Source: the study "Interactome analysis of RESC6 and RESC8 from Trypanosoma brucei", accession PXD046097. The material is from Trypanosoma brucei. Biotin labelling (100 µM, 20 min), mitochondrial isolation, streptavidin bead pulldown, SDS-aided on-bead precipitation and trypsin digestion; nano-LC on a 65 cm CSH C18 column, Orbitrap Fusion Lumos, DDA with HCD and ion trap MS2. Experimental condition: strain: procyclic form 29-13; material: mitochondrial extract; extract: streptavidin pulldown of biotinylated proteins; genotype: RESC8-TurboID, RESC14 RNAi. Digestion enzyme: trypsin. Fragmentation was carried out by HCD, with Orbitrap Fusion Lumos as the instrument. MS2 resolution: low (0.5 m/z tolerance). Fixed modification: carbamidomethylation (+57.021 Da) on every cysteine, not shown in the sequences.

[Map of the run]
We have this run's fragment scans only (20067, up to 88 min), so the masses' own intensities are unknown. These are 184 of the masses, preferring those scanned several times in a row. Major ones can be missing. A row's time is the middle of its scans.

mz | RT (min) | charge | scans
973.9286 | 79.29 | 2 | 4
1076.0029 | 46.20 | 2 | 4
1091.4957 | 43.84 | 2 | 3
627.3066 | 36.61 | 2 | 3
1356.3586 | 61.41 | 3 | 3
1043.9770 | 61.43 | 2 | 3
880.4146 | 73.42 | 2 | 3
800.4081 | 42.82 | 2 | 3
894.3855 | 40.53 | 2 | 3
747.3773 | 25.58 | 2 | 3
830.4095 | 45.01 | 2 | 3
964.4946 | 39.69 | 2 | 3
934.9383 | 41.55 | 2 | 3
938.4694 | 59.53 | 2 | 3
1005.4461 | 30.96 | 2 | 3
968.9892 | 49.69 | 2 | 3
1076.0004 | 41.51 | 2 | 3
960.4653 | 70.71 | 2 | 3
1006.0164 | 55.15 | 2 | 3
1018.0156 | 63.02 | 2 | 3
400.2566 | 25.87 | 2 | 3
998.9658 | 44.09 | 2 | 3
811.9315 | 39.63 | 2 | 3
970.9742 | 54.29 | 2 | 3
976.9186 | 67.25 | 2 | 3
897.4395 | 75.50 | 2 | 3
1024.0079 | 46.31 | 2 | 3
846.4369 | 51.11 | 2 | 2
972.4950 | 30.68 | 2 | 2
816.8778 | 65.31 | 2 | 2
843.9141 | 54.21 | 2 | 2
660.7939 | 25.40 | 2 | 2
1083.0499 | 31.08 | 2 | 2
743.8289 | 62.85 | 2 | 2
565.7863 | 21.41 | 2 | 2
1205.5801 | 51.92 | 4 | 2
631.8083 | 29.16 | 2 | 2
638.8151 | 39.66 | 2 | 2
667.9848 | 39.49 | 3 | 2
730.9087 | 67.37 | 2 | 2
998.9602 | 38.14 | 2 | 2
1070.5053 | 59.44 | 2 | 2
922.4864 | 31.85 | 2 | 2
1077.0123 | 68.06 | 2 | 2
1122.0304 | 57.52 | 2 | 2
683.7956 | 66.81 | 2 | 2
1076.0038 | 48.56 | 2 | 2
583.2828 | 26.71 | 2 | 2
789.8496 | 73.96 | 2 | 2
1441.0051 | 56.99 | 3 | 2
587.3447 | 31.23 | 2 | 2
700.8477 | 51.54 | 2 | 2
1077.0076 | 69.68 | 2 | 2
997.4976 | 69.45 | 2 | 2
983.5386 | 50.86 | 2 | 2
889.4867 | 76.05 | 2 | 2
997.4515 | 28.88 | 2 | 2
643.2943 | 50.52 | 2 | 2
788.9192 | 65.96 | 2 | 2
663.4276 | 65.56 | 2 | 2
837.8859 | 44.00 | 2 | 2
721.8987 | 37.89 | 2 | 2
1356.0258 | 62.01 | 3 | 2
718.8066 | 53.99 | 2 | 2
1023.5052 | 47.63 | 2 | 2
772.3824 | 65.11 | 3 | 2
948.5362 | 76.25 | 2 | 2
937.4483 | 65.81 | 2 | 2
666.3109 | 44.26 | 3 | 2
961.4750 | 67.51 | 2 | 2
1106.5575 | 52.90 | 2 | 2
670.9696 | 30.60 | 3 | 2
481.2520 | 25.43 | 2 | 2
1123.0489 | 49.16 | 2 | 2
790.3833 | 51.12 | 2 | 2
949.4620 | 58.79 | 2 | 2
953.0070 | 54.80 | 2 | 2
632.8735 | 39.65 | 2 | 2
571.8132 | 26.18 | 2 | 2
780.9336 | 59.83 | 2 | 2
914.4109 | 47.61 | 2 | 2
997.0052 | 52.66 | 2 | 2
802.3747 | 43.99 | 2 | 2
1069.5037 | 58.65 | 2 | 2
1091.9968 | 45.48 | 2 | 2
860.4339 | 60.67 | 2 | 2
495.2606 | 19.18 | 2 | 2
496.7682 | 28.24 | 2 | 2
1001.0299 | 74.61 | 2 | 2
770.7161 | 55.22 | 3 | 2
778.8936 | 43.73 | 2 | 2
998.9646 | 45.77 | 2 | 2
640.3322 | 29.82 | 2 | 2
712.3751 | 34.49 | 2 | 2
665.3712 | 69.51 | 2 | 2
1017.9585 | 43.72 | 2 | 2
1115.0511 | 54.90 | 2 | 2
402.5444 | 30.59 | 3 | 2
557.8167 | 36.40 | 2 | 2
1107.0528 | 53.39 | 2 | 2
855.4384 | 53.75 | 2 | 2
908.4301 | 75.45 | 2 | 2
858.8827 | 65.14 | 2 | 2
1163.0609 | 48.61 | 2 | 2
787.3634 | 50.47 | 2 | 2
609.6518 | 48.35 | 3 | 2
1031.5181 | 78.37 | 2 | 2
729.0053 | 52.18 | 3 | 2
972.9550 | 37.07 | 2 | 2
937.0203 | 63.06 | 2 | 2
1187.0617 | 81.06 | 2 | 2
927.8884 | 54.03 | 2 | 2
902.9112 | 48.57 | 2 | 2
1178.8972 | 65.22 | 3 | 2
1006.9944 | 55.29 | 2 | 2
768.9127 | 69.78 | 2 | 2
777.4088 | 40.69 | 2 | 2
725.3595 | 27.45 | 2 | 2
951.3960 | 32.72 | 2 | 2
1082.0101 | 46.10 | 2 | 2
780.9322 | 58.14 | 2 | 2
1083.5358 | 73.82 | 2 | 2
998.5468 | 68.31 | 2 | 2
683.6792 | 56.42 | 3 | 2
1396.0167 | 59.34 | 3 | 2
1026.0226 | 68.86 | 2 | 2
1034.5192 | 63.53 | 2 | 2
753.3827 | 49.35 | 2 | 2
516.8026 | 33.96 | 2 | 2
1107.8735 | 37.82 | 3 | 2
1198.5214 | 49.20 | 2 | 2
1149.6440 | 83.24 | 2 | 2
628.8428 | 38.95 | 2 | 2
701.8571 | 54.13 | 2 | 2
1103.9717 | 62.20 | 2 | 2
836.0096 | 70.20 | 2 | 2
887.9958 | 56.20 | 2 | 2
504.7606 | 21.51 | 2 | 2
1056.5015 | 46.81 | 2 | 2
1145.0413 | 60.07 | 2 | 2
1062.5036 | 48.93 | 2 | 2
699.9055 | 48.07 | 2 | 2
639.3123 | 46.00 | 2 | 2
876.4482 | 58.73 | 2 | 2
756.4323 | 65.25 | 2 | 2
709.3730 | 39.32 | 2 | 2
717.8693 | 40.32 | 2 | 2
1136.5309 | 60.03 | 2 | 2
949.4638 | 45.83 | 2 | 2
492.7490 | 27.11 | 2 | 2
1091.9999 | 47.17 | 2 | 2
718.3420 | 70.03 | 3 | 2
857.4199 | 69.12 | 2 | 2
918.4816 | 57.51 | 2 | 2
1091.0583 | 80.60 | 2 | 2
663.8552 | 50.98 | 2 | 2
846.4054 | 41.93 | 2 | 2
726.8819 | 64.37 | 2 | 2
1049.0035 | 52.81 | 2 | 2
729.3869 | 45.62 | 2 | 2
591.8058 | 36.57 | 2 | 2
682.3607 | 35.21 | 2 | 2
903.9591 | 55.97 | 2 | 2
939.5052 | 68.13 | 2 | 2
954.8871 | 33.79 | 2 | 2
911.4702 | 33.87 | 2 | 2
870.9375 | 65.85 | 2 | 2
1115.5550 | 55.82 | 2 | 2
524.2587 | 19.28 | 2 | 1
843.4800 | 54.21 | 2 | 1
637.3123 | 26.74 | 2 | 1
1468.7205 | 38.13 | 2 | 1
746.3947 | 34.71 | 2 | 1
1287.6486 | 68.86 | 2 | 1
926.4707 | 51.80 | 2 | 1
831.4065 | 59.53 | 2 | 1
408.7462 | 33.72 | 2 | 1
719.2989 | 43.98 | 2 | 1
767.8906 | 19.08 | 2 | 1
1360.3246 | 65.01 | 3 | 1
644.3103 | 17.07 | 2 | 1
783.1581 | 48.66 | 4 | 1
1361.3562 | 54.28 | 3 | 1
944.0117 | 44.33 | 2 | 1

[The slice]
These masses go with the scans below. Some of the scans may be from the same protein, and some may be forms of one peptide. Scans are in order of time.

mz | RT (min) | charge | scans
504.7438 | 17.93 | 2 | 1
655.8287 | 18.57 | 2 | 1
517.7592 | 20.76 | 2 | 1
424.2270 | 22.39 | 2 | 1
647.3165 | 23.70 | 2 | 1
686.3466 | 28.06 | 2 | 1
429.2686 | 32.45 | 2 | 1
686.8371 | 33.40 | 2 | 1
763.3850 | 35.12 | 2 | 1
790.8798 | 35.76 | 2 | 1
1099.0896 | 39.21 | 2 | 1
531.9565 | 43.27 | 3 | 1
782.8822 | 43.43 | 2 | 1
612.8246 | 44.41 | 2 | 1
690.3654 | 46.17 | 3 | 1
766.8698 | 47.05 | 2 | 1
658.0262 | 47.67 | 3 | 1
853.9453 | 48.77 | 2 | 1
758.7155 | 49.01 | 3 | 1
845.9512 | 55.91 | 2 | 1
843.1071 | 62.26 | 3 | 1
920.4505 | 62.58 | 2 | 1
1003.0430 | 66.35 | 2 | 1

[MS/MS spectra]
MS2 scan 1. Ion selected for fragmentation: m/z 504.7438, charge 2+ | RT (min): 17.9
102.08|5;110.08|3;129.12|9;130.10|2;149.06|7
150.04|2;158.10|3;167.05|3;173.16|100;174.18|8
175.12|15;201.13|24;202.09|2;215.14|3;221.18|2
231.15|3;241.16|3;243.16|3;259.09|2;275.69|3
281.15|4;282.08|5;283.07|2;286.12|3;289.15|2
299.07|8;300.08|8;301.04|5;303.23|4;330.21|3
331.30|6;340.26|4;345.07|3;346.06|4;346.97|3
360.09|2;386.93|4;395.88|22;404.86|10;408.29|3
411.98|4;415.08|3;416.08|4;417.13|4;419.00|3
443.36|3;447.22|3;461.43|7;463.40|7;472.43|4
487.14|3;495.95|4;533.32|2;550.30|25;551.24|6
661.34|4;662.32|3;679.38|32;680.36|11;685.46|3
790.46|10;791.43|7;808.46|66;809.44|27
Best match: SLEESCKR
Conf.: 99%
Protein: Ribokinase (Tb11.03.0090, Q387E8)
Fragment matches:
102.08|5 none;110.08|3 none;129.12|9 none;130.10|2 none;149.06|7 none
150.04|2 none;158.10|3 y1-17;167.05|3 none;173.16|100 a2;174.18|8 none
175.12|15 y1;201.13|24 b2;202.09|2 none;215.14|3 none;221.18|2 none
231.15|3 none;241.16|3 none;243.16|3 none;259.09|2 none;275.69|3 none
281.15|4 none;282.08|5 none;283.07|2 none;286.12|3 none;289.15|2 none
299.07|8 none;300.08|8 none;301.04|5 none;303.23|4 y2;330.21|3 b3
331.30|6 none;340.26|4 none;345.07|3 none;346.06|4 none;346.97|3 none
360.09|2 none;386.93|4 none;395.88|22 y6-18^2;404.86|10 y6^2;408.29|3 none
411.98|4 none;415.08|3 none;416.08|4 none;417.13|4 none;419.00|3 none
443.36|3 none;447.22|3 none;461.43|7 none;463.40|7 y3;472.43|4 none
487.14|3 none;495.95|4 none;533.32|2 y4-17;550.30|25 y4;551.24|6 y4 M+1
661.34|4 y5-18;662.32|3 none;679.38|32 y5;680.36|11 y5 M+1;685.46|3 none
790.46|10 y6-18;791.43|7 none;808.46|66 y6;809.44|27 y6 M+1

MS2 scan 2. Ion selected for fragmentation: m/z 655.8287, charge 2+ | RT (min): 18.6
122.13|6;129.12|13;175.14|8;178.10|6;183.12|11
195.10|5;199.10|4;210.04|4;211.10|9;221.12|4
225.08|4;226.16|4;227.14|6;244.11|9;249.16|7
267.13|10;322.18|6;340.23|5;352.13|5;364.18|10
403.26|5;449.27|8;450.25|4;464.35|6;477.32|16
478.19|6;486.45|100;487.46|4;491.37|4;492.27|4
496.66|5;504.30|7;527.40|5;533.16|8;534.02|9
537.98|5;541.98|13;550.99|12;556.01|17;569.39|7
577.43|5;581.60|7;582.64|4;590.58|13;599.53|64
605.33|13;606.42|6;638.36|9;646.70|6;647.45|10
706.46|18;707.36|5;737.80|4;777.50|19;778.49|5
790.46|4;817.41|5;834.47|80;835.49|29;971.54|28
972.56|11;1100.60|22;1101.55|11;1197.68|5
Best match: LPEHGATTTNNR
Conf.: 99%
Protein: Nicalin (Tb07.29K4.340, Q57VT6)
Fragment matches:
122.13|6 none;129.12|13 none;175.14|8 y1;178.10|6 none;183.12|11 a2
195.10|5 none;199.10|4 none;210.04|4 none;211.10|9 b2;221.12|4 none
225.08|4 none;226.16|4 none;227.14|6 none;244.11|9 none;249.16|7 none
267.13|10 none;322.18|6 b3-18;340.23|5 b3;352.13|5 none;364.18|10 none
403.26|5 y3;449.27|8 a4;450.25|4 none;464.35|6 none;477.32|16 b4
478.19|6 b4 M+1;486.45|100 y9^2;487.46|4 none;491.37|4 none;492.27|4 none
496.66|5 none;504.30|7 y4;527.40|5 none;533.16|8 none;534.02|9 none
537.98|5 none;541.98|13 y10-18^2;550.99|12 y10^2;556.01|17 none;569.39|7 none
577.43|5 a6;581.60|7 none;582.64|4 none;590.58|13 y11-18^2;599.53|64 y11^2
605.33|13 y5 or b6;606.42|6 none;638.36|9 none;646.70|6 none;647.45|10 none
706.46|18 y6 or b7;707.36|5 none;737.80|4 none;777.50|19 y7;778.49|5 y7 M+1
790.46|4 b8-17;817.41|5 y8-17;834.47|80 y8;835.49|29 y8 M+1;971.54|28 y9
972.56|11 y9 M+1;1100.60|22 y10;1101.55|11 y10 M+1;1197.68|5 y11

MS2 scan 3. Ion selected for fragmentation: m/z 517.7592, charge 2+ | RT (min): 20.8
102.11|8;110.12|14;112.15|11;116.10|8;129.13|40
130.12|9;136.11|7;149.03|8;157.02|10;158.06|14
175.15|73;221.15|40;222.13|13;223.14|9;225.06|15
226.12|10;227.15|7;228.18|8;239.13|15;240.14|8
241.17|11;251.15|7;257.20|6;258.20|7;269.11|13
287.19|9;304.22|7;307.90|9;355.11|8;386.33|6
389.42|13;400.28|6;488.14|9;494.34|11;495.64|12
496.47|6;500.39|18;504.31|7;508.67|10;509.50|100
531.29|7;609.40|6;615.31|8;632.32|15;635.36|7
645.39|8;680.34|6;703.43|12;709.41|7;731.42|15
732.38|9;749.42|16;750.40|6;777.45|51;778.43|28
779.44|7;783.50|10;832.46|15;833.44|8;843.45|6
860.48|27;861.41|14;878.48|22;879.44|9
Best match: RENMTVER
Conf.: 99%
Protein: Inosine-5'-monophosphate dehydrogenase (P50098)
Fragment matches:
102.11|8 none;110.12|14 none;112.15|11 none;116.10|8 none;129.13|40 a1
130.12|9 none;136.11|7 none;149.03|8 none;157.02|10 none;158.06|14 none
175.15|73 y1;221.15|40 none;222.13|13 none;223.14|9 none;225.06|15 none
226.12|10 none;227.15|7 none;228.18|8 none;239.13|15 none;240.14|8 none
241.17|11 none;251.15|7 none;257.20|6 none;258.20|7 a2;269.11|13 b2-17
287.19|9 y2-17;304.22|7 y2;307.90|9 none;355.11|8 none;386.33|6 y3-17
389.42|13 none;400.28|6 b3;488.14|9 none;494.34|11 none;495.64|12 none
496.47|6 none;500.39|18 none;504.31|7 y4;508.67|10 p-18^2;509.50|100 none
531.29|7 b4;609.40|6 none;615.31|8 b5-17;632.32|15 b5;635.36|7 y5
645.39|8 none;680.34|6 none;703.43|12 a6;709.41|7 none;731.42|15 b6
732.38|9 none;749.42|16 y6;750.40|6 y6 M+1;777.45|51 none;778.43|28 none
779.44|7 none;783.50|10 none;832.46|15 a7;833.44|8 none;843.45|6 b7-17
860.48|27 b7;861.41|14 none;878.48|22 y7;879.44|9 y7 M+1

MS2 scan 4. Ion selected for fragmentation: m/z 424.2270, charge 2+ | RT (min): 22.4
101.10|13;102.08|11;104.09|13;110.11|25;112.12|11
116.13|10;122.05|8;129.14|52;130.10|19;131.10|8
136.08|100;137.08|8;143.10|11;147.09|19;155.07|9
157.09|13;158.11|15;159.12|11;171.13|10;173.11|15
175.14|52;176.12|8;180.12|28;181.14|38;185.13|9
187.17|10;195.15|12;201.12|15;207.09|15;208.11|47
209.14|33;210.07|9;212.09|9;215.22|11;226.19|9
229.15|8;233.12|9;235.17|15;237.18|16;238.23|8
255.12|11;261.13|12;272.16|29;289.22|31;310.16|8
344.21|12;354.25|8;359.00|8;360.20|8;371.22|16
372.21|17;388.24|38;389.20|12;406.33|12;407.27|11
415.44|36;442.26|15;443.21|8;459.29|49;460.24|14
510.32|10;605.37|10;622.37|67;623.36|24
Best match: QPYAVNR
Conf.: 99%
Protein: Large ribosomal subunit protein uL4 (RPL4, P49669)
Fragment matches:
101.10|13 a1;102.08|11 none;104.09|13 none;110.11|25 none;112.12|11 none
116.13|10 none;122.05|8 none;129.14|52 none;130.10|19 none;131.10|8 none
136.08|100 immonium Y;137.08|8 none;143.10|11 none;147.09|19 none;155.07|9 none
157.09|13 y1-18;158.11|15 y1-17;159.12|11 none;171.13|10 none;173.11|15 none
175.14|52 y1;176.12|8 none;180.12|28 none;181.14|38 none;185.13|9 none
187.17|10 none;195.15|12 none;201.12|15 none;207.09|15 none;208.11|47 b2-18
209.14|33 none;210.07|9 none;212.09|9 none;215.22|11 none;226.19|9 b2
229.15|8 none;233.12|9 none;235.17|15 none;237.18|16 none;238.23|8 none
255.12|11 none;261.13|12 none;272.16|29 y2-17;289.22|31 y2;310.16|8 none
344.21|12 none;354.25|8 none;359.00|8 none;360.20|8 y6^2;371.22|16 b3-18 or y3-17
372.21|17 b3-17;388.24|38 y3;389.20|12 b3;406.33|12 none;407.27|11 none
415.44|36 p-18^2;442.26|15 b4-18 or y4-17;443.21|8 none;459.29|49 y4;460.24|14 none
510.32|10 none;605.37|10 none;622.37|67 y5;623.36|24 y5 M+1

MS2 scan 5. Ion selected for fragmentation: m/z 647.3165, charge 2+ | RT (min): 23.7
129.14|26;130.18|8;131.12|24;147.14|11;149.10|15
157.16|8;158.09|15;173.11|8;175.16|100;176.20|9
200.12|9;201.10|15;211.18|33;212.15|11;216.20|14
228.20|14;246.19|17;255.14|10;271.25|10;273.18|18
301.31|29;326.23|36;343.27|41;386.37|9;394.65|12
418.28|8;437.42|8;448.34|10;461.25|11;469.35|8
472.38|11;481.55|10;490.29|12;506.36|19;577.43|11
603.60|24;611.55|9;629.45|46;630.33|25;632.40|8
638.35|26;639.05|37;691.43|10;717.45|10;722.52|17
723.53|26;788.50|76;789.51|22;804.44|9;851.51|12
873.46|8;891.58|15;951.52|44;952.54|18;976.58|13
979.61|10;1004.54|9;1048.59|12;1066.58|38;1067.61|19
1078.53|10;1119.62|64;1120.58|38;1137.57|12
Best match: ARDYPNSSLDR
Conf.: 99%
Protein: Inosine-5'-monophosphate dehydrogenase (P50098)
Fragment matches:
129.14|26 none;130.18|8 none;131.12|24 none;147.14|11 none;149.10|15 none
157.16|8 y1-18;158.09|15 none;173.11|8 none;175.16|100 y1;176.20|9 none
200.12|9 none;201.10|15 none;211.18|33 b2-17;212.15|11 none;216.20|14 none
228.20|14 b2;246.19|17 none;255.14|10 none;271.25|10 none;273.18|18 y2-17
301.31|29 none;326.23|36 b3-17;343.27|41 b3;386.37|9 none;394.65|12 none
418.28|8 none;437.42|8 none;448.34|10 none;461.25|11 none;469.35|8 none
472.38|11 y4-18;481.55|10 none;490.29|12 y4;506.36|19 b4;577.43|11 y5
603.60|24 none;611.55|9 none;629.45|46 none;630.33|25 none;632.40|8 none
638.35|26 p-18^2;639.05|37 none;691.43|10 y6;717.45|10 b6;722.52|17 none
723.53|26 none;788.50|76 y7;789.51|22 y7 M+1;804.44|9 b7;851.51|12 none
873.46|8 b8-18;891.58|15 b8;951.52|44 y8;952.54|18 y8 M+1;976.58|13 a9
979.61|10 none;1004.54|9 b9;1048.59|12 y9-18;1066.58|38 y9;1067.61|19 y9 M+1
1078.53|10 none;1119.62|64 b10;1120.58|38 b10 M+1;1137.57|12 none

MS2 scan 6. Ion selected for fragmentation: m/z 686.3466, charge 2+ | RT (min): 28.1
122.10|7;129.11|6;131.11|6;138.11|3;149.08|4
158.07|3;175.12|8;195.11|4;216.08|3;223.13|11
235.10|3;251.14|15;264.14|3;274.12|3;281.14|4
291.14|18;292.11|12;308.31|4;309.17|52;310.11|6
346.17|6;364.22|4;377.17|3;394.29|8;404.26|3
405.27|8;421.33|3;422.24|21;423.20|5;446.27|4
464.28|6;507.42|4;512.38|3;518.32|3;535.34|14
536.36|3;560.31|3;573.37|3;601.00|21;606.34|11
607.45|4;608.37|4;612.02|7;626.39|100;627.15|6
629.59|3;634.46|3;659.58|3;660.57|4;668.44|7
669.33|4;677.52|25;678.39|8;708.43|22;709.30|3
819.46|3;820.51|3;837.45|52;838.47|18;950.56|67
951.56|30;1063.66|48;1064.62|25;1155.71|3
Best match: NGHLLCAAATSTR
Conf.: 99%
Protein: Inosine-5'-monophosphate dehydrogenase (P50098)
Fragment matches:
122.10|7 none;129.11|6 none;131.11|6 none;138.11|3 none;149.08|4 none
158.07|3 y1-17;175.12|8 y1;195.11|4 none;216.08|3 none;223.13|11 none
235.10|3 none;251.14|15 none;264.14|3 none;274.12|3 none;281.14|4 a3
291.14|18 b3-18;292.11|12 none;308.31|4 none;309.17|52 b3;310.11|6 none
346.17|6 y3-17;364.22|4 none;377.17|3 none;394.29|8 a4;404.26|3 b4-18
405.27|8 b4-17;421.33|3 none;422.24|21 b4;423.20|5 b4 M+1;446.27|4 y4-18
464.28|6 y4;507.42|4 a5;512.38|3 none;518.32|3 none;535.34|14 y5 or b5
536.36|3 none;560.31|3 none;573.37|3 none;601.00|21 y11^2;606.34|11 y6
607.45|4 y6 M+1;608.37|4 none;612.02|7 none;626.39|100 none;627.15|6 none
629.59|3 none;634.46|3 none;659.58|3 none;660.57|4 none;668.44|7 none
669.33|4 none;677.52|25 none;678.39|8 none;708.43|22 none;709.30|3 none
819.46|3 none;820.51|3 none;837.45|52 y8;838.47|18 y8 M+1;950.56|67 y9
951.56|30 y9 M+1;1063.66|48 y10;1064.62|25 y10 M+1;1155.71|3 none

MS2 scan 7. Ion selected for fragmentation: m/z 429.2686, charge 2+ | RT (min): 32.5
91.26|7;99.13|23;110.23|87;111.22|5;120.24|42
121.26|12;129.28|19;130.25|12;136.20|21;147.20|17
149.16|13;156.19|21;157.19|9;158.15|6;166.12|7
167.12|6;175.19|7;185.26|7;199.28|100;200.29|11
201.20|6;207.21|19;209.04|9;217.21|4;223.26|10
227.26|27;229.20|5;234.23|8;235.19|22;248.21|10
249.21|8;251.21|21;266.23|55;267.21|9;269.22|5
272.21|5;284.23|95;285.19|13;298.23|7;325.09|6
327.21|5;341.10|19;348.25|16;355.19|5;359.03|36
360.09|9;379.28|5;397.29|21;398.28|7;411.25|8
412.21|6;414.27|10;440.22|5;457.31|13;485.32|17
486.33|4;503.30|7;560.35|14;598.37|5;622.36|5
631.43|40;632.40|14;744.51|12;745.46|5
Best match: LLAYIHK
Conf.: 99%
Protein: Inosine-5'-monophosphate dehydrogenase (P50098)
Fragment matches:
91.26|7 none;99.13|23 none;110.23|87 immonium H;111.22|5 none;120.24|42 none
121.26|12 none;129.28|19 none;130.25|12 none;136.20|21 immonium Y;147.20|17 y1
149.16|13 none;156.19|21 none;157.19|9 none;158.15|6 none;166.12|7 none
167.12|6 none;175.19|7 none;185.26|7 none;199.28|100 a2;200.29|11 none
201.20|6 none;207.21|19 none;209.04|9 none;217.21|4 none;223.26|10 none
227.26|27 b2;229.20|5 none;234.23|8 none;235.19|22 none;248.21|10 none
249.21|8 none;251.21|21 none;266.23|55 y2-18;267.21|9 none;269.22|5 none
272.21|5 none;284.23|95 y2;285.19|13 none;298.23|7 b3;325.09|6 none
327.21|5 none;341.10|19 none;348.25|16 none;355.19|5 none;359.03|36 none
360.09|9 none;379.28|5 y3-18;397.29|21 y3;398.28|7 y3 M+1;411.25|8 none
412.21|6 none;414.27|10 none;440.22|5 none;457.31|13 none;485.32|17 none
486.33|4 none;503.30|7 none;560.35|14 y4;598.37|5 none;622.36|5 none
631.43|40 y5;632.40|14 y5 M+1;744.51|12 y6;745.46|5 y6 M+1

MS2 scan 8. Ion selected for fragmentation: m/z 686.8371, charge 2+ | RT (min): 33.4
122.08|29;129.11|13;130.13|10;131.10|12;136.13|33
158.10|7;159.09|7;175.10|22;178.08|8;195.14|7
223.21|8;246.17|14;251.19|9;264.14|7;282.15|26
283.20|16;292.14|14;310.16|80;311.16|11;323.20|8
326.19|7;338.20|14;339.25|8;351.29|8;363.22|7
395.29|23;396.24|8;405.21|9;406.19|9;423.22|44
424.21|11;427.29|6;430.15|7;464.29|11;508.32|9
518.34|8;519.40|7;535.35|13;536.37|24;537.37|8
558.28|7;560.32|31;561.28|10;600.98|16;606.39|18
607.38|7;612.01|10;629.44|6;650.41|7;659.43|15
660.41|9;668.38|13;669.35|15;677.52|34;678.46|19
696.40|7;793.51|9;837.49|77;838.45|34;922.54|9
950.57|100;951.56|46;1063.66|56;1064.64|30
Against scan 6, this peptide measures about 0.98 Da heavier. Recurring here: that scan's y1, y4, y6, y8, y9, y10 and y11^2.
Best match: N[Deamidated]GHLLCAAATSTR
Conf.: 98%
Protein: Inosine-5'-monophosphate dehydrogenase (P50098)
Fragment matches:
122.08|29 none;129.11|13 none;130.13|10 none;131.10|12 none;136.13|33 none
158.10|7 y1-17;159.09|7 none;175.10|22 y1;178.08|8 none;195.14|7 none
223.21|8 none;246.17|14 none;251.19|9 none;264.14|7 none;282.15|26 a3
283.20|16 none;292.14|14 b3-18;310.16|80 b3;311.16|11 none;323.20|8 none
326.19|7 none;338.20|14 none;339.25|8 none;351.29|8 none;363.22|7 y3
395.29|23 a4;396.24|8 none;405.21|9 b4-18;406.19|9 none;423.22|44 b4
424.21|11 b4 M+1;427.29|6 none;430.15|7 none;464.29|11 y4;508.32|9 a5
518.34|8 none;519.40|7 none;535.35|13 y5;536.37|24 b5;537.37|8 b5 M+1
558.28|7 none;560.32|31 none;561.28|10 none;600.98|16 y11^2;606.39|18 y6
607.38|7 y6 M+1;612.01|10 none;629.44|6 y12^2;650.41|7 none;659.43|15 y7-18
660.41|9 none;668.38|13 a6;669.35|15 none;677.52|34 y7;678.46|19 y7 M+1
696.40|7 b6;793.51|9 none;837.49|77 y8;838.45|34 none;922.54|9 none
950.57|100 y9;951.56|46 y9 M+1;1063.66|56 y10;1064.64|30 y10 M+1

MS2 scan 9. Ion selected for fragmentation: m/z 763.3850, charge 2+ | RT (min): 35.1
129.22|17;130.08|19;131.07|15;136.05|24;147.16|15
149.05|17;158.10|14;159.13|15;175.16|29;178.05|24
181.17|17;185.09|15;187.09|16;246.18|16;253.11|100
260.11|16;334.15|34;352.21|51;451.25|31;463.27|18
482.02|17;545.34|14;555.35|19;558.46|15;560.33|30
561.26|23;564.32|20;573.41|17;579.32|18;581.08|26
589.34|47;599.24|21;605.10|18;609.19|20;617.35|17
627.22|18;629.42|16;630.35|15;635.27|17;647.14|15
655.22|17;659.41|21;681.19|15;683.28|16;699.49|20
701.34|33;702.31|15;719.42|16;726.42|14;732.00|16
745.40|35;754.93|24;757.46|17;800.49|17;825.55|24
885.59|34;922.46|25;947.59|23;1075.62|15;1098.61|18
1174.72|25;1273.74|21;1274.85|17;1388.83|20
Best match: HDVVQFVHTNMAK
Conf.: 99%
Protein: Large ribosomal subunit protein uL4 (RPL4, P49669)
Fragment matches:
129.22|17 y1-18;130.08|19 none;131.07|15 none;136.05|24 none;147.16|15 y1
149.05|17 none;158.10|14 none;159.13|15 none;175.16|29 none;178.05|24 none
181.17|17 none;185.09|15 none;187.09|16 none;246.18|16 none;253.11|100 b2
260.11|16 none;334.15|34 b3-18;352.21|51 b3;451.25|31 b4;463.27|18 y4
482.02|17 none;545.34|14 none;555.35|19 none;558.46|15 none;560.33|30 none
561.26|23 none;564.32|20 y5;573.41|17 none;579.32|18 b5;581.08|26 none
589.34|47 b10^2;599.24|21 none;605.10|18 none;609.19|20 none;617.35|17 none
627.22|18 none;629.42|16 none;630.35|15 none;635.27|17 none;647.14|15 none
655.22|17 none;659.41|21 none;681.19|15 none;683.28|16 none;699.49|20 none
701.34|33 y6;702.31|15 y6 M+1;719.42|16 none;726.42|14 b6;732.00|16 none
745.40|35 none;754.93|24 none;757.46|17 none;800.49|17 y7;825.55|24 b7
885.59|34 none;922.46|25 none;947.59|23 y8;1075.62|15 y9;1098.61|18 none
1174.72|25 y10;1273.74|21 y11;1274.85|17 y11 M+1;1388.83|20 y12

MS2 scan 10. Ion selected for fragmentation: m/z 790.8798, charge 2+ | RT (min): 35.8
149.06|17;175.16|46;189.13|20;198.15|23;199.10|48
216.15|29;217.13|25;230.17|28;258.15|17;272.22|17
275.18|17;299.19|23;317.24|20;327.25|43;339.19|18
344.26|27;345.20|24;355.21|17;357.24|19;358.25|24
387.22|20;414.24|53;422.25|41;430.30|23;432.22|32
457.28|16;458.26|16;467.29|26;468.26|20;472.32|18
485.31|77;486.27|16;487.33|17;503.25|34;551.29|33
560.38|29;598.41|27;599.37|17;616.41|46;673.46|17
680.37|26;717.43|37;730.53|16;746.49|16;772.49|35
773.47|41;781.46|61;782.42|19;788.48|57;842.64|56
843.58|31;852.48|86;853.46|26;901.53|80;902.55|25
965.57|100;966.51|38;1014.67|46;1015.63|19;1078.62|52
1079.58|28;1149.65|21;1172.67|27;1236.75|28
Best match: DTQSAILATEEM[Oxidation]QK
Conf.: 99%
Protein: Ribokinase (Tb11.03.0090, Q387E8)
Fragment matches:
149.06|17 none;175.16|46 none;189.13|20 a2;198.15|23 none;199.10|48 b2-18
216.15|29 none;217.13|25 b2;230.17|28 none;258.15|17 y2-17;272.22|17 none
275.18|17 y2;299.19|23 none;317.24|20 a3;327.25|43 b3-18;339.19|18 none
344.26|27 none;345.20|24 b3;355.21|17 none;357.24|19 none;358.25|24 none
387.22|20 none;414.24|53 b4-18;422.25|41 y3;430.30|23 none;432.22|32 b4
457.28|16 none;458.26|16 none;467.29|26 none;468.26|20 none;472.32|18 none
485.31|77 b5-18;486.27|16 none;487.33|17 none;503.25|34 b5;551.29|33 y4
560.38|29 none;598.41|27 b6-18;599.37|17 none;616.41|46 b6;673.46|17 none
680.37|26 y5;717.43|37 none;730.53|16 none;746.49|16 none;772.49|35 none
773.47|41 none;781.46|61 y6;782.42|19 none;788.48|57 none;842.64|56 none
843.58|31 none;852.48|86 y7;853.46|26 y7 M+1;901.53|80 b9;902.55|25 b9 M+1
965.57|100 y8;966.51|38 y8 M+1;1014.67|46 none;1015.63|19 none;1078.62|52 y9
1079.58|28 y9 M+1;1149.65|21 y10;1172.67|27 none;1236.75|28 y11

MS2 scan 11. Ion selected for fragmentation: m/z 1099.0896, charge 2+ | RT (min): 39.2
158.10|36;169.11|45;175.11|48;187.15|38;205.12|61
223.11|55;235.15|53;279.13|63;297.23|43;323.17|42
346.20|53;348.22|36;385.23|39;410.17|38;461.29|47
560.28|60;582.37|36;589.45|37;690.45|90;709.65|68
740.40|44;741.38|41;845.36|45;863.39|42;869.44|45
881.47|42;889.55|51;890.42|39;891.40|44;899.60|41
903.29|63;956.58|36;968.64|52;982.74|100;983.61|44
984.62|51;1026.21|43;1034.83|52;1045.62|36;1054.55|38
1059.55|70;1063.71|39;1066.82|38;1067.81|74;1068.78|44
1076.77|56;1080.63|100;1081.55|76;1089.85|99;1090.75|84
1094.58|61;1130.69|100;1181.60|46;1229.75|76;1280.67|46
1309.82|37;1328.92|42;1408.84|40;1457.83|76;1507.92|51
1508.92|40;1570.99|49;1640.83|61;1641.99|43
Best match: KTYPHLEVVAGNVVTQDQAK
Conf.: 99%
Protein: Inosine-5'-monophosphate dehydrogenase (P50098)
Fragment matches:
158.10|36 none;169.11|45 none;175.11|48 none;187.15|38 none;205.12|61 none
223.11|55 none;235.15|53 none;279.13|63 none;297.23|43 none;323.17|42 none
346.20|53 y3;348.22|36 none;385.23|39 none;410.17|38 none;461.29|47 y4
560.28|60 none;582.37|36 none;589.45|37 y5;690.45|90 y6;709.65|68 none
740.40|44 b6;741.38|41 none;845.36|45 none;863.39|42 none;869.44|45 none
881.47|42 none;889.55|51 none;890.42|39 none;891.40|44 none;899.60|41 none
903.29|63 y17^2;956.58|36 none;968.64|52 b8;982.74|100 none;983.61|44 none
984.62|51 y18^2 or y9-18;1026.21|43 none;1034.83|52 none;1045.62|36 none;1054.55|38 none
1059.55|70 y10;1063.71|39 none;1066.82|38 none;1067.81|74 b9;1068.78|44 b9 M+1
1076.77|56 none;1080.63|100 none;1081.55|76 none;1089.85|99 none;1090.75|84 none
1094.58|61 none;1130.69|100 y11;1181.60|46 none;1229.75|76 y12;1280.67|46 none
1309.82|37 b12;1328.92|42 y13;1408.84|40 b13;1457.83|76 y14;1507.92|51 b14
1508.92|40 b14 M+1;1570.99|49 y15;1640.83|61 none;1641.99|43 none

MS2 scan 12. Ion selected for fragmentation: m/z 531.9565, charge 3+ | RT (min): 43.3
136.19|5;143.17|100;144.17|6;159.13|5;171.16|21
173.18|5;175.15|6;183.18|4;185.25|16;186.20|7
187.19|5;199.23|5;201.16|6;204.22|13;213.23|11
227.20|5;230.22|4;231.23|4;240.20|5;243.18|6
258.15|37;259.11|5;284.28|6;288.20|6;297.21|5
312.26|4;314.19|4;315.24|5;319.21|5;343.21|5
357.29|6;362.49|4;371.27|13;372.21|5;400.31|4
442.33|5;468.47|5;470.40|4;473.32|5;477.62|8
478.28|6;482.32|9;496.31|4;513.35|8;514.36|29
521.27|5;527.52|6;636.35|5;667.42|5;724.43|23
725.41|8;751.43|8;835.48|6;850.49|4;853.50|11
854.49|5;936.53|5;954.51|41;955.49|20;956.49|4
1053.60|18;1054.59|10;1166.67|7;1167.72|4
Best match: GISGILVTEGGKYDGK
Conf.: 99%
Protein: Inosine-5'-monophosphate dehydrogenase (P50098)
Fragment matches:
136.19|5 immonium Y;143.17|100 a2;144.17|6 none;159.13|5 none;171.16|21 b2
173.18|5 none;175.15|6 none;183.18|4 none;185.25|16 none;186.20|7 none
187.19|5 none;199.23|5 none;201.16|6 none;204.22|13 y2;213.23|11 none
227.20|5 none;230.22|4 a3;231.23|4 none;240.20|5 b3-18;243.18|6 none
258.15|37 b3;259.11|5 none;284.28|6 none;288.20|6 none;297.21|5 b4-18
312.26|4 none;314.19|4 none;315.24|5 b4;319.21|5 y3;343.21|5 none
357.29|6 none;362.49|4 none;371.27|13 b8^2;372.21|5 none;400.31|4 a5
442.33|5 none;468.47|5 none;470.40|4 none;473.32|5 none;477.62|8 y9^2
478.28|6 none;482.32|9 y4;496.31|4 none;513.35|8 none;514.36|29 none
521.27|5 none;527.52|6 y10^2;636.35|5 none;667.42|5 y6;724.43|23 y7
725.41|8 y7 M+1;751.43|8 none;835.48|6 y8-18;850.49|4 none;853.50|11 y8
854.49|5 y8 M+1;936.53|5 y9-18;954.51|41 y9;955.49|20 y9 M+1;956.49|4 none
1053.60|18 y10;1054.59|10 y10 M+1;1166.67|7 y11;1167.72|4 y11 M+1

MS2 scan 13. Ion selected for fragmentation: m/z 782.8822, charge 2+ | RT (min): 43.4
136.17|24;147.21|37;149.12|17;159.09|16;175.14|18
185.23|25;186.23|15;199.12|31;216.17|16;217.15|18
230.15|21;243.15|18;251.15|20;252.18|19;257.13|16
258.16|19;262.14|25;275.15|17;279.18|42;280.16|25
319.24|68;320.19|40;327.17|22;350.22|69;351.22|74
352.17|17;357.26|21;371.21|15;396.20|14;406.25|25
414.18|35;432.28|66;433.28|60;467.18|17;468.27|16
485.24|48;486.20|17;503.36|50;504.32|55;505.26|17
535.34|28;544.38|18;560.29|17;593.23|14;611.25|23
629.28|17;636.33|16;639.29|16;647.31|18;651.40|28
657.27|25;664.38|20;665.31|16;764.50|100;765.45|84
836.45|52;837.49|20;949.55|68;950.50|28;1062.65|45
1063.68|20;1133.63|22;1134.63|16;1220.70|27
Against scan 10, the neutral mass is about 16.00 Da lighter. Recurring here: scan 10's b2, b4, b5 and y2. Shifted by that mass: scan 10's y3 to 406.25, y4 to 535.34, y5 to 664.38, y6 to 765.45, y7 to 836.45.
Best match: DTQSAILATEEMQK
Conf.: 99%
Protein: Ribokinase (Tb11.03.0090, Q387E8)
Fragment matches:
136.17|24 none;147.21|37 y1;149.12|17 none;159.09|16 none;175.14|18 none
185.23|25 none;186.23|15 none;199.12|31 b2-18;216.17|16 none;217.15|18 b2
230.15|21 none;243.15|18 none;251.15|20 none;252.18|19 none;257.13|16 none
258.16|19 none;262.14|25 none;275.15|17 y2;279.18|42 none;280.16|25 none
319.24|68 none;320.19|40 none;327.17|22 b3-18;350.22|69 none;351.22|74 none
352.17|17 none;357.26|21 none;371.21|15 none;396.20|14 none;406.25|25 y3
414.18|35 b4-18;432.28|66 b4;433.28|60 none;467.18|17 none;468.27|16 none
485.24|48 b5-18;486.20|17 none;503.36|50 b5;504.32|55 none;505.26|17 none
535.34|28 y4;544.38|18 none;560.29|17 none;593.23|14 none;611.25|23 none
629.28|17 none;636.33|16 none;639.29|16 none;647.31|18 y5-17;651.40|28 none
657.27|25 none;664.38|20 y5;665.31|16 none;764.50|100 none;765.45|84 y6
836.45|52 y7;837.49|20 y7 M+1;949.55|68 y8;950.50|28 y8 M+1;1062.65|45 y9
1063.68|20 y9 M+1;1133.63|22 y10;1134.63|16 y10 M+1;1220.70|27 y11

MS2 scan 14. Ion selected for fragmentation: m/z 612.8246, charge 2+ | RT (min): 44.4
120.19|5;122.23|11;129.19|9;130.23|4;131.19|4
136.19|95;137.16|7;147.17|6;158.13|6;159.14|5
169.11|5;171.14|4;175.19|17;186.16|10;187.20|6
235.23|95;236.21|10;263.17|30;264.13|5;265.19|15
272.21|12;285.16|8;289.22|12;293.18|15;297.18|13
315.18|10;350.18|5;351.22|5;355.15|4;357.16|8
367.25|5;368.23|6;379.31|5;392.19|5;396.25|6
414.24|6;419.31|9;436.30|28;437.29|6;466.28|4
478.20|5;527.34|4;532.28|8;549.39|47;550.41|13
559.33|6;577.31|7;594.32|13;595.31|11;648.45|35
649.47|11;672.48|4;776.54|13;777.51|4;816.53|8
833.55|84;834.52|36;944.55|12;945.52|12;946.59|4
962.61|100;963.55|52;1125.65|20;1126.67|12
Best match: VYEGQVLFNR
Conf.: 99%
Protein: Inosine-5'-monophosphate dehydrogenase (P50098)
Fragment matches:
120.19|5 immonium F;122.23|11 none;129.19|9 none;130.23|4 none;131.19|4 none
136.19|95 immonium Y;137.16|7 none;147.17|6 none;158.13|6 y1-17;159.14|5 none
169.11|5 none;171.14|4 none;175.19|17 y1;186.16|10 none;187.20|6 none
235.23|95 a2;236.21|10 none;263.17|30 b2;264.13|5 none;265.19|15 none
272.21|12 y2-17;285.16|8 none;289.22|12 y2;293.18|15 none;297.18|13 none
315.18|10 none;350.18|5 none;351.22|5 none;355.15|4 none;357.16|8 none
367.25|5 none;368.23|6 none;379.31|5 none;392.19|5 b3;396.25|6 none
414.24|6 none;419.31|9 y3-17;436.30|28 y3;437.29|6 y3 M+1;466.28|4 none
478.20|5 none;527.34|4 none;532.28|8 y4-17;549.39|47 y4;550.41|13 y4 M+1
559.33|6 b5-18;577.31|7 b5;594.32|13 none;595.31|11 none;648.45|35 y5
649.47|11 y5 M+1;672.48|4 none;776.54|13 y6;777.51|4 y6 M+1;816.53|8 y7-17
833.55|84 y7;834.52|36 y7 M+1;944.55|12 y8-18;945.52|12 y8-17;946.59|4 y8-17 M+1
962.61|100 y8;963.55|52 y8 M+1;1125.65|20 y9;1126.67|12 y9 M+1

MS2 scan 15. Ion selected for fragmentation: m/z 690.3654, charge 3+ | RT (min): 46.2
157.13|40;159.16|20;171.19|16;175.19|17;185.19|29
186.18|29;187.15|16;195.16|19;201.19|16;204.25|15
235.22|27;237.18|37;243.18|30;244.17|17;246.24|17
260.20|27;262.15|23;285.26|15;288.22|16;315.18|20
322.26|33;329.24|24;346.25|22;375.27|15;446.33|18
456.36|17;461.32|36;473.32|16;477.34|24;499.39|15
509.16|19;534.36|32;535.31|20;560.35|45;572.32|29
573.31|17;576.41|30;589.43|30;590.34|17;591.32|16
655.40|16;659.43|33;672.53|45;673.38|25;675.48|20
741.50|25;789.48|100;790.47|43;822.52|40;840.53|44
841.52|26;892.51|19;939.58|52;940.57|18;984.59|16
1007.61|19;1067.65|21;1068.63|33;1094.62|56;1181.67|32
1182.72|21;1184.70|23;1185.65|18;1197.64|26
Compared with scan 11, this peptide measures about 128.09 Da lighter. Recurring here: that scan's y3, y4 and y5. Shifted by that mass: scan 11's b8 to 840.53 (b7 here), b9 to 939.58 (b8 here), b12 to 1181.67 (b11 here).
Best match: TYPHLEVVAGNVVTQDQAK
Conf.: 99%
Protein: Inosine-5'-monophosphate dehydrogenase (P50098)
Fragment matches:
157.13|40 none;159.16|20 none;171.19|16 none;175.19|17 none;185.19|29 none
186.18|29 none;187.15|16 none;195.16|19 none;201.19|16 y2-17;204.25|15 none
235.22|27 none;237.18|37 a2;243.18|30 none;244.17|17 none;246.24|17 none
260.20|27 none;262.15|23 none;285.26|15 none;288.22|16 none;315.18|20 none
322.26|33 none;329.24|24 y3-17;346.25|22 y3;375.27|15 none;446.33|18 none
456.36|17 none;461.32|36 y4;473.32|16 none;477.34|24 none;499.39|15 b4
509.16|19 none;534.36|32 b10^2;535.31|20 none;560.35|45 none;572.32|29 y5-17
573.31|17 none;576.41|30 none;589.43|30 y5;590.34|17 none;591.32|16 none
655.40|16 none;659.43|33 none;672.53|45 none;673.38|25 none;675.48|20 none
741.50|25 none;789.48|100 y7;790.47|43 y7 M+1;822.52|40 b7-18;840.53|44 b7
841.52|26 b7 M+1;892.51|19 none;939.58|52 b8;940.57|18 b8 M+1;984.59|16 y18^2 or y9-18
1007.61|19 none;1067.65|21 b10;1068.63|33 none;1094.62|56 none;1181.67|32 b11
1182.72|21 b11 M+1;1184.70|23 none;1185.65|18 none;1197.64|26 none

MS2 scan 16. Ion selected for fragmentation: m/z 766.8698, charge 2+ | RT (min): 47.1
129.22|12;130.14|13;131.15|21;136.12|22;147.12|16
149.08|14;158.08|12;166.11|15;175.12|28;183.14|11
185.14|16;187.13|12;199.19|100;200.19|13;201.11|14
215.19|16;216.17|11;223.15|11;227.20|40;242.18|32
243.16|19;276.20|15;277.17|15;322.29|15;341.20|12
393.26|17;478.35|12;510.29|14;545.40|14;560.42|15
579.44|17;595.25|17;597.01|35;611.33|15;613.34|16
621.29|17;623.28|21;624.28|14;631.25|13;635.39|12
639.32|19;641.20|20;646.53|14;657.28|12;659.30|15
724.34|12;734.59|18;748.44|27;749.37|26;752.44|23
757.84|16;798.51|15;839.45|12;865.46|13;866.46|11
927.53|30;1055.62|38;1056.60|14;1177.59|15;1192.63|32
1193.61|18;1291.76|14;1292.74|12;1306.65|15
Best match: unidentified

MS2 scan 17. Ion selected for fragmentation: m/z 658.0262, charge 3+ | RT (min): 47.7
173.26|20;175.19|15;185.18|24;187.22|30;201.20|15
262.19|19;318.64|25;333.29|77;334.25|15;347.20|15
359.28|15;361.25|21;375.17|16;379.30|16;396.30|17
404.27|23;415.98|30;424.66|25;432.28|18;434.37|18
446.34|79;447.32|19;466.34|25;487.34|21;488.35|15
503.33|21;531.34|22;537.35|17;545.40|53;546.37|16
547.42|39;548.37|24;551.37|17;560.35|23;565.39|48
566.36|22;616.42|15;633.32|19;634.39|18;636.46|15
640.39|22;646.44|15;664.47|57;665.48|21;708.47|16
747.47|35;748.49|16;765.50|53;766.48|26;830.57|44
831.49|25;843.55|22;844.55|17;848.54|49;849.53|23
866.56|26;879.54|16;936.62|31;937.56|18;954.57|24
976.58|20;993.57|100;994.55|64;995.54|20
Best match: LGAHSVVTTLGGNGYVIGEK
Conf.: 99%
Protein: Ribokinase (Tb11.03.0090, Q387E8)
Fragment matches:
173.26|20 none;175.19|15 none;185.18|24 none;187.22|30 none;201.20|15 none
262.19|19 none;318.64|25 none;333.29|77 y3;334.25|15 none;347.20|15 none
359.28|15 none;361.25|21 b4-18;375.17|16 none;379.30|16 b4;396.30|17 none
404.27|23 none;415.98|30 none;424.66|25 none;432.28|18 none;434.37|18 none
446.34|79 y4;447.32|19 y4 M+1;466.34|25 b5;487.34|21 none;488.35|15 none
503.33|21 none;531.34|22 none;537.35|17 a6;545.40|53 y5;546.37|16 y5 M+1
547.42|39 b12^2 or b6-18;548.37|24 none;551.37|17 none;560.35|23 none;565.39|48 b6
566.36|22 b6 M+1;616.42|15 none;633.32|19 none;634.39|18 none;636.46|15 a7
640.39|22 none;646.44|15 none;664.47|57 b7;665.48|21 b7 M+1;708.47|16 y6
747.47|35 b8-18 or y7-18;748.49|16 none;765.50|53 y7 or b8;766.48|26 none;830.57|44 none
831.49|25 none;843.55|22 none;844.55|17 none;848.54|49 b9-18;849.53|23 b9-18 M+1
866.56|26 b9;879.54|16 y8;936.62|31 y9;937.56|18 y9 M+1;954.57|24 none
976.58|20 y10-17;993.57|100 y10;994.55|64 y10 M+1;995.54|20 none

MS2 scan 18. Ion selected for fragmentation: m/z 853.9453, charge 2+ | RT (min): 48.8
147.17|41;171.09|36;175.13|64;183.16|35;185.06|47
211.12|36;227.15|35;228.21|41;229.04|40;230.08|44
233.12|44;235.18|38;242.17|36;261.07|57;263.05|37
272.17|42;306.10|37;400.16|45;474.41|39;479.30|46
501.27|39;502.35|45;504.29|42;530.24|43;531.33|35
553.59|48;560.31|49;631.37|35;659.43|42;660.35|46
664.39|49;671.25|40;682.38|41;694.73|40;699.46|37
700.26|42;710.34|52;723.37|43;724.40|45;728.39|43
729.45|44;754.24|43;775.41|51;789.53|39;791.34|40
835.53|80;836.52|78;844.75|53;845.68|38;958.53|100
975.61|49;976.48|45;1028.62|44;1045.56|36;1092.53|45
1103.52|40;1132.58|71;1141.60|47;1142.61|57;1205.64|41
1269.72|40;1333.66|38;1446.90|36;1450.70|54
Best match: YPIKLEEAM[Oxidation]DVLNR
Conf.: 99%
Protein: Inosine-5'-monophosphate dehydrogenase (P50098)
Fragment matches:
147.17|41 none;171.09|36 none;175.13|64 y1;183.16|35 none;185.06|47 none
211.12|36 none;227.15|35 none;228.21|41 none;229.04|40 none;230.08|44 none
233.12|44 a2;235.18|38 none;242.17|36 none;261.07|57 b2;263.05|37 none
272.17|42 none;306.10|37 none;400.16|45 none;474.41|39 none;479.30|46 none
501.27|39 y4;502.35|45 b4;504.29|42 none;530.24|43 none;531.33|35 none
553.59|48 none;560.31|49 none;631.37|35 none;659.43|42 none;660.35|46 none
664.39|49 none;671.25|40 none;682.38|41 none;694.73|40 none;699.46|37 none
700.26|42 none;710.34|52 none;723.37|43 none;724.40|45 none;728.39|43 none
729.45|44 none;754.24|43 none;775.41|51 none;789.53|39 none;791.34|40 none
835.53|80 none;836.52|78 none;844.75|53 p-18^2;845.68|38 none;958.53|100 none
975.61|49 none;976.48|45 none;1028.62|44 none;1045.56|36 none;1092.53|45 y9
1103.52|40 none;1132.58|71 none;1141.60|47 none;1142.61|57 none;1205.64|41 y10
1269.72|40 none;1333.66|38 y11;1446.90|36 y12;1450.70|54 none

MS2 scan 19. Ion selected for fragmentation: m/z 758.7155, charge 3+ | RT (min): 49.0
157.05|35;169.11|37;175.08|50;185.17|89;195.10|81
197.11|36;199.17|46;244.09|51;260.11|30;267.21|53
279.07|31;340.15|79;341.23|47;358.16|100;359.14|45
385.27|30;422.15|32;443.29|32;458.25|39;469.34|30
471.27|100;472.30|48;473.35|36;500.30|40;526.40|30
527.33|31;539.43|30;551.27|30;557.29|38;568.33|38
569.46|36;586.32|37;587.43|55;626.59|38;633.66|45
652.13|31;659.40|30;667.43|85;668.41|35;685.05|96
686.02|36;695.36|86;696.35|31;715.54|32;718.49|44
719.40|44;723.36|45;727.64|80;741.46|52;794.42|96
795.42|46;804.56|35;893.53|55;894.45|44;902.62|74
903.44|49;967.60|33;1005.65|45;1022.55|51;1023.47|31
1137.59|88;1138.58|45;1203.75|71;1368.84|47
Best match: HGYLPVLNDKDEVVCLCSR
Conf.: 90%
Protein: Inosine-5'-monophosphate dehydrogenase (P50098)
Fragment matches:
157.05|35 none;169.11|37 none;175.08|50 y1;185.17|89 none;195.10|81 b2
197.11|36 none;199.17|46 none;244.09|51 none;260.11|30 none;267.21|53 none
279.07|31 none;340.15|79 b3-18;341.23|47 none;358.16|100 b3;359.14|45 none
385.27|30 none;422.15|32 y3;443.29|32 none;458.25|39 none;469.34|30 none
471.27|100 b4;472.30|48 none;473.35|36 none;500.30|40 none;526.40|30 none
527.33|31 none;539.43|30 none;551.27|30 none;557.29|38 none;568.33|38 b5
569.46|36 none;586.32|37 none;587.43|55 none;626.59|38 none;633.66|45 y10^2
652.13|31 none;659.40|30 none;667.43|85 b6;668.41|35 b6 M+1;685.05|96 none
686.02|36 none;695.36|86 y5;696.35|31 y5 M+1;715.54|32 none;718.49|44 none
719.40|44 none;723.36|45 none;727.64|80 none;741.46|52 none;794.42|96 y6
795.42|46 y6 M+1;804.56|35 y13^2;893.53|55 y7;894.45|44 none;902.62|74 y15^2
903.44|49 none;967.60|33 none;1005.65|45 none;1022.55|51 y8;1023.47|31 y8 M+1
1137.59|88 y9;1138.58|45 y9 M+1;1203.75|71 none;1368.84|47 none

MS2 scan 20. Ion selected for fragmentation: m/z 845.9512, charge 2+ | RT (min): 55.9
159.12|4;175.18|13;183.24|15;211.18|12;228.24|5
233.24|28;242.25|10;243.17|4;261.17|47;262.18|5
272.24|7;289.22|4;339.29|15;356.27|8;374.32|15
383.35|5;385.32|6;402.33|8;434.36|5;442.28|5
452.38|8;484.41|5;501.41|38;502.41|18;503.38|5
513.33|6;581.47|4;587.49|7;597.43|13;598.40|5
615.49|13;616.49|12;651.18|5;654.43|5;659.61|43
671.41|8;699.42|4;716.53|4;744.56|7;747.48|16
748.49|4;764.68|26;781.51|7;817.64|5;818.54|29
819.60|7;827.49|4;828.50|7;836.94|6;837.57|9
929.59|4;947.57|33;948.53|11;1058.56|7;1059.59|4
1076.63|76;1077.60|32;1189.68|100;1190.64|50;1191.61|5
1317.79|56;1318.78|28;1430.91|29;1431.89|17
Against scan 18, the neutral mass is about 15.99 Da lighter. Recurring here: that scan's b2, b4, y1 and y4. Shifted by that mass: scan 18's y9 to 1076.63, y10 to 1189.68, y11 to 1317.79, y12 to 1430.91.
Best match: YPIKLEEAMDVLNR
Conf.: 99%
Protein: Inosine-5'-monophosphate dehydrogenase (P50098)
Fragment matches:
159.12|4 none;175.18|13 y1;183.24|15 none;211.18|12 none;228.24|5 none
233.24|28 a2;242.25|10 none;243.17|4 none;261.17|47 b2;262.18|5 none
272.24|7 y2-17;289.22|4 y2;339.29|15 none;356.27|8 b3-18;374.32|15 b3
383.35|5 none;385.32|6 y3-17;402.33|8 y3;434.36|5 none;442.28|5 none
452.38|8 none;484.41|5 none;501.41|38 y4;502.41|18 b4;503.38|5 b4 M+1
513.33|6 none;581.47|4 none;587.49|7 a5;597.43|13 b5-18;598.40|5 none
615.49|13 b5;616.49|12 y5;651.18|5 none;654.43|5 none;659.61|43 y11^2
671.41|8 none;699.42|4 none;716.53|4 a6;744.56|7 b6;747.48|16 y6
748.49|4 y6 M+1;764.68|26 y13^2;781.51|7 none;817.64|5 none;818.54|29 y7
819.60|7 y7 M+1;827.49|4 none;828.50|7 none;836.94|6 p-18^2;837.57|9 none
929.59|4 y8-18;947.57|33 y8;948.53|11 y8 M+1;1058.56|7 none;1059.59|4 none
1076.63|76 y9;1077.60|32 y9 M+1;1189.68|100 y10;1190.64|50 none;1191.61|5 none
1317.79|56 y11;1318.78|28 y11 M+1;1430.91|29 y12;1431.89|17 y12 M+1

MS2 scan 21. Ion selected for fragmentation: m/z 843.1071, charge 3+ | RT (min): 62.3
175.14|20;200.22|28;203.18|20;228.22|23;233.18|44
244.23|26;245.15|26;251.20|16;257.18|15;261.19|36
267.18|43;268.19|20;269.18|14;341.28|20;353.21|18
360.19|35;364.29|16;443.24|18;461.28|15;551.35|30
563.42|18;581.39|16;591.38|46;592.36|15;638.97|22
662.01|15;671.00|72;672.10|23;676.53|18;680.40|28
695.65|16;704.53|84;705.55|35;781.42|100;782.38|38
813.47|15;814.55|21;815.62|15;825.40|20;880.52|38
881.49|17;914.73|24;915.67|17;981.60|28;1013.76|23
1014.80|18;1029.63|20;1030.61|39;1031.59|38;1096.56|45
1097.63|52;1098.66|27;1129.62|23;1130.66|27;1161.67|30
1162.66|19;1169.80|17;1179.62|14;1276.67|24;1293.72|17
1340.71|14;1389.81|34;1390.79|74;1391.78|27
Best match: NILLHLPLVSSPM[Oxidation]DTVTESSMAR
Conf.: 99%
Protein: Inosine-5'-monophosphate dehydrogenase (P50098)
Fragment matches:
175.14|20 y1;200.22|28 a2;203.18|20 none;228.22|23 b2;233.18|44 none
244.23|26 none;245.15|26 none;251.20|16 none;257.18|15 none;261.19|36 none
267.18|43 none;268.19|20 none;269.18|14 none;341.28|20 b3;353.21|18 none
360.19|35 none;364.29|16 none;443.24|18 none;461.28|15 none;551.35|30 y5
563.42|18 a5;581.39|16 none;591.38|46 b5;592.36|15 b5 M+1;638.97|22 none
662.01|15 y12-18^2;671.00|72 y12^2;672.10|23 none;676.53|18 a6;680.40|28 y6
695.65|16 none;704.53|84 b6;705.55|35 b6 M+1;781.42|100 y7;782.38|38 y7 M+1
813.47|15 none;814.55|21 none;815.62|15 none;825.40|20 none;880.52|38 y8
881.49|17 y8 M+1;914.73|24 b8;915.67|17 b8 M+1;981.60|28 y9;1013.76|23 b9
1014.80|18 b9 M+1;1029.63|20 none;1030.61|39 none;1031.59|38 none;1096.56|45 y10
1097.63|52 none;1098.66|27 none;1129.62|23 none;1130.66|27 none;1161.67|30 none
1162.66|19 none;1169.80|17 b11-18;1179.62|14 none;1276.67|24 none;1293.72|17 none
1340.71|14 y12;1389.81|34 none;1390.79|74 none;1391.78|27 none

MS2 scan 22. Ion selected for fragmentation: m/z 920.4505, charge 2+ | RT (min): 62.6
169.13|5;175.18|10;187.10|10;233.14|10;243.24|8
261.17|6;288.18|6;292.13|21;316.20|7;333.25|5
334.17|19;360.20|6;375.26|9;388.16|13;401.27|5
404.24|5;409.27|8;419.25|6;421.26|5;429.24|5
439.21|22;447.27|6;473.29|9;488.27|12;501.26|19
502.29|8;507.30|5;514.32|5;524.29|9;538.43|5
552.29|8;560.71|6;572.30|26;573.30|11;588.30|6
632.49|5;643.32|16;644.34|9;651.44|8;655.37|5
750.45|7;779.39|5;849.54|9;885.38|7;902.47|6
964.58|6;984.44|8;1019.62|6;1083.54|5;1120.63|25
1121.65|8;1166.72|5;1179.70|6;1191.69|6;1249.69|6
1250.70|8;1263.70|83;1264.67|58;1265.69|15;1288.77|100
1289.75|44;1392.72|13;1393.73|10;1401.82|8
Best match: SGFM[Oxidation]LPAPMLTSTDVTR
Conf.: 90%
Alternative assignments: EGFLEPSDDVVLEYAR with an M+1 precursor, 5%
Another sequence also explains some of the peaks.
Protein: Large ribosomal subunit protein uL4 (RPL4, P49669)
Fragment matches (top candidate):
169.13|5 none;175.18|10 y1;187.10|10 none;233.14|10 none;243.24|8 none
261.17|6 none;288.18|6 none;292.13|21 b3;316.20|7 none;333.25|5 none
334.17|19 none;360.20|6 none;375.26|9 y3;388.16|13 none;401.27|5 none
404.24|5 none;409.27|8 none;419.25|6 none;421.26|5 b4-18;429.24|5 none
439.21|22 b4;447.27|6 none;473.29|9 y4-17;488.27|12 none;501.26|19 none
502.29|8 none;507.30|5 none;514.32|5 none;524.29|9 a5;538.43|5 none
552.29|8 b5;560.71|6 none;572.30|26 none;573.30|11 none;588.30|6 none
632.49|5 none;643.32|16 none;644.34|9 none;651.44|8 none;655.37|5 none
750.45|7 none;779.39|5 y7;849.54|9 none;885.38|7 none;902.47|6 none
964.58|6 none;984.44|8 none;1019.62|6 none;1083.54|5 none;1120.63|25 y10
1121.65|8 y10 M+1;1166.72|5 none;1179.70|6 none;1191.69|6 y11;1249.69|6 b12
1250.70|8 none;1263.70|83 none;1264.67|58 none;1265.69|15 none;1288.77|100 y12
1289.75|44 y12 M+1;1392.72|13 none;1393.73|10 none;1401.82|8 y13

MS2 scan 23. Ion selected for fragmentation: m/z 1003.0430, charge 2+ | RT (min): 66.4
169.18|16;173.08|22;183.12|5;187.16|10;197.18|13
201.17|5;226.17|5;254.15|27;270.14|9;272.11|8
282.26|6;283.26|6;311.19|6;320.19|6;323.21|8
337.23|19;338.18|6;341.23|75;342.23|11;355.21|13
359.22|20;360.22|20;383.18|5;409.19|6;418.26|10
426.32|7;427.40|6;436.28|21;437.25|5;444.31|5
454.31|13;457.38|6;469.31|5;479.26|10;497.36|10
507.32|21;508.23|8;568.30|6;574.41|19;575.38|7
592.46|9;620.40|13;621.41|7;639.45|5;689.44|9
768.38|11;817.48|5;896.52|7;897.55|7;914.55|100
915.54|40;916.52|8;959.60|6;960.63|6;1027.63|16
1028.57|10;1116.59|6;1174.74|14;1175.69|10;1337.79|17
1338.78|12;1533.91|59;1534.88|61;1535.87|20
Best match: ATVSIPVYFLPQDGVAAEK
Conf.: 99%
Protein: Nicalin (Tb07.29K4.340, Q57VT6)
Fragment matches:
169.18|16 none;173.08|22 b2;183.12|5 none;187.16|10 none;197.18|13 none
201.17|5 none;226.17|5 none;254.15|27 b3-18;270.14|9 none;272.11|8 b3
282.26|6 none;283.26|6 none;311.19|6 none;320.19|6 none;323.21|8 none
337.23|19 none;338.18|6 none;341.23|75 b4-18;342.23|11 none;355.21|13 none
359.22|20 b4;360.22|20 none;383.18|5 none;409.19|6 none;418.26|10 y4
426.32|7 none;427.40|6 none;436.28|21 none;437.25|5 none;444.31|5 a5
454.31|13 b5-18;457.38|6 none;469.31|5 none;479.26|10 none;497.36|10 none
507.32|21 none;508.23|8 none;568.30|6 none;574.41|19 y6;575.38|7 y6 M+1
592.46|9 none;620.40|13 none;621.41|7 none;639.45|5 none;689.44|9 y7
768.38|11 none;817.48|5 y8;896.52|7 y9-18;897.55|7 none;914.55|100 y9
915.54|40 y9 M+1;916.52|8 none;959.60|6 none;960.63|6 b9-18;1027.63|16 y10
1028.57|10 y10 M+1;1116.59|6 none;1174.74|14 y11;1175.69|10 y11 M+1;1337.79|17 y12
1338.78|12 y12 M+1;1533.91|59 y14;1534.88|61 y14 M+1;1535.87|20 none

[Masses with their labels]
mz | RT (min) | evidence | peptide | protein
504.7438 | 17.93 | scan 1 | SLEESCKR | Ribokinase (Q387E8)
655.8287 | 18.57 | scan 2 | LPEHGATTTNNR | Tb07.29K4.340
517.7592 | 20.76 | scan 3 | RENMTVER | Inosine-5'-monophosphate dehydrogenase (P50098)
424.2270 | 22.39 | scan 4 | QPYAVNR | RPL4
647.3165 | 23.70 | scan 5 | ARDYPNSSLDR | Inosine-5'-monophosphate dehydrogenase (P50098)
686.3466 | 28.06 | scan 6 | NGHLLCAAATSTR | Inosine-5'-monophosphate dehydrogenase (P50098)
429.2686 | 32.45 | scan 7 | LLAYIHK | Inosine-5'-monophosphate dehydrogenase (P50098)
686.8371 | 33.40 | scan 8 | N[Deamidated]GHLLCAAATSTR | Inosine-5'-monophosphate dehydrogenase (P50098)
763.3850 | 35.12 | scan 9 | HDVVQFVHTNMAK | RPL4
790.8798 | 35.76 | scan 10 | DTQSAILATEEM[Oxidation]QK | Ribokinase (Q387E8)
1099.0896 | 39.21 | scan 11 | KTYPHLEVVAGNVVTQDQAK | Inosine-5'-monophosphate dehydrogenase (P50098)
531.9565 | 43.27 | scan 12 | GISGILVTEGGKYDGK | Inosine-5'-monophosphate dehydrogenase (P50098)
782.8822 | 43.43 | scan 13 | DTQSAILATEEMQK | Ribokinase (Q387E8)
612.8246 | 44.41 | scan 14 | VYEGQVLFNR | Inosine-5'-monophosphate dehydrogenase (P50098)
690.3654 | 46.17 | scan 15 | TYPHLEVVAGNVVTQDQAK | Inosine-5'-monophosphate dehydrogenase (P50098)
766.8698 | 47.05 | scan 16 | unknown | -
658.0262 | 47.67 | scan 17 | LGAHSVVTTLGGNGYVIGEK | Ribokinase (Q387E8)
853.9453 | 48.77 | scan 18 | YPIKLEEAM[Oxidation]DVLNR | Inosine-5'-monophosphate dehydrogenase (P50098)
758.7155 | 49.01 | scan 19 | HGYLPVLNDKDEVVCLCSR | Inosine-5'-monophosphate dehydrogenase (P50098)
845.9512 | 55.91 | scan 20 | YPIKLEEAMDVLNR | Inosine-5'-monophosphate dehydrogenase (P50098)
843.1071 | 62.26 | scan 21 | NILLHLPLVSSPM[Oxidation]DTVTESSMAR | Inosine-5'-monophosphate dehydrogenase (P50098)
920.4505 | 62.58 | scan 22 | SGFM[Oxidation]LPAPMLTSTDVTR | RPL4
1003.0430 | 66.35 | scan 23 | ATVSIPVYFLPQDGVAAEK | Tb07.29K4.340

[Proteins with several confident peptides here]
- Scans 1, 10, 13 and 17: 3 peptides of Ribokinase (Tb11.03.0090, Q387E8). These scans cover residues 223-256 and 293-300 of its 333 residues.
- Scans 2 and 23: 2 peptides of Nicalin (Tb07.29K4.340, Q57VT6). These scans cover residues 126-144 and 446-457 of its 595 residues.
- Scans 3, 5, 6, 7, 8, 11, 12, 14, 15, 18, 19, 20 and 21: 11 peptides of Inosine-5'-monophosphate dehydrogenase (P50098). These scans cover residues 54-76, 134-149, 176-197, 200-218, 224-247, 286-305, 450-456 and 477-486 of its 512 residues.
- Scans 4, 9 and 22: 3 peptides of Large ribosomal subunit protein uL4 (RPL4, P49669). These scans cover residues 33-45, 49-55 and 273-289 of its 374 residues.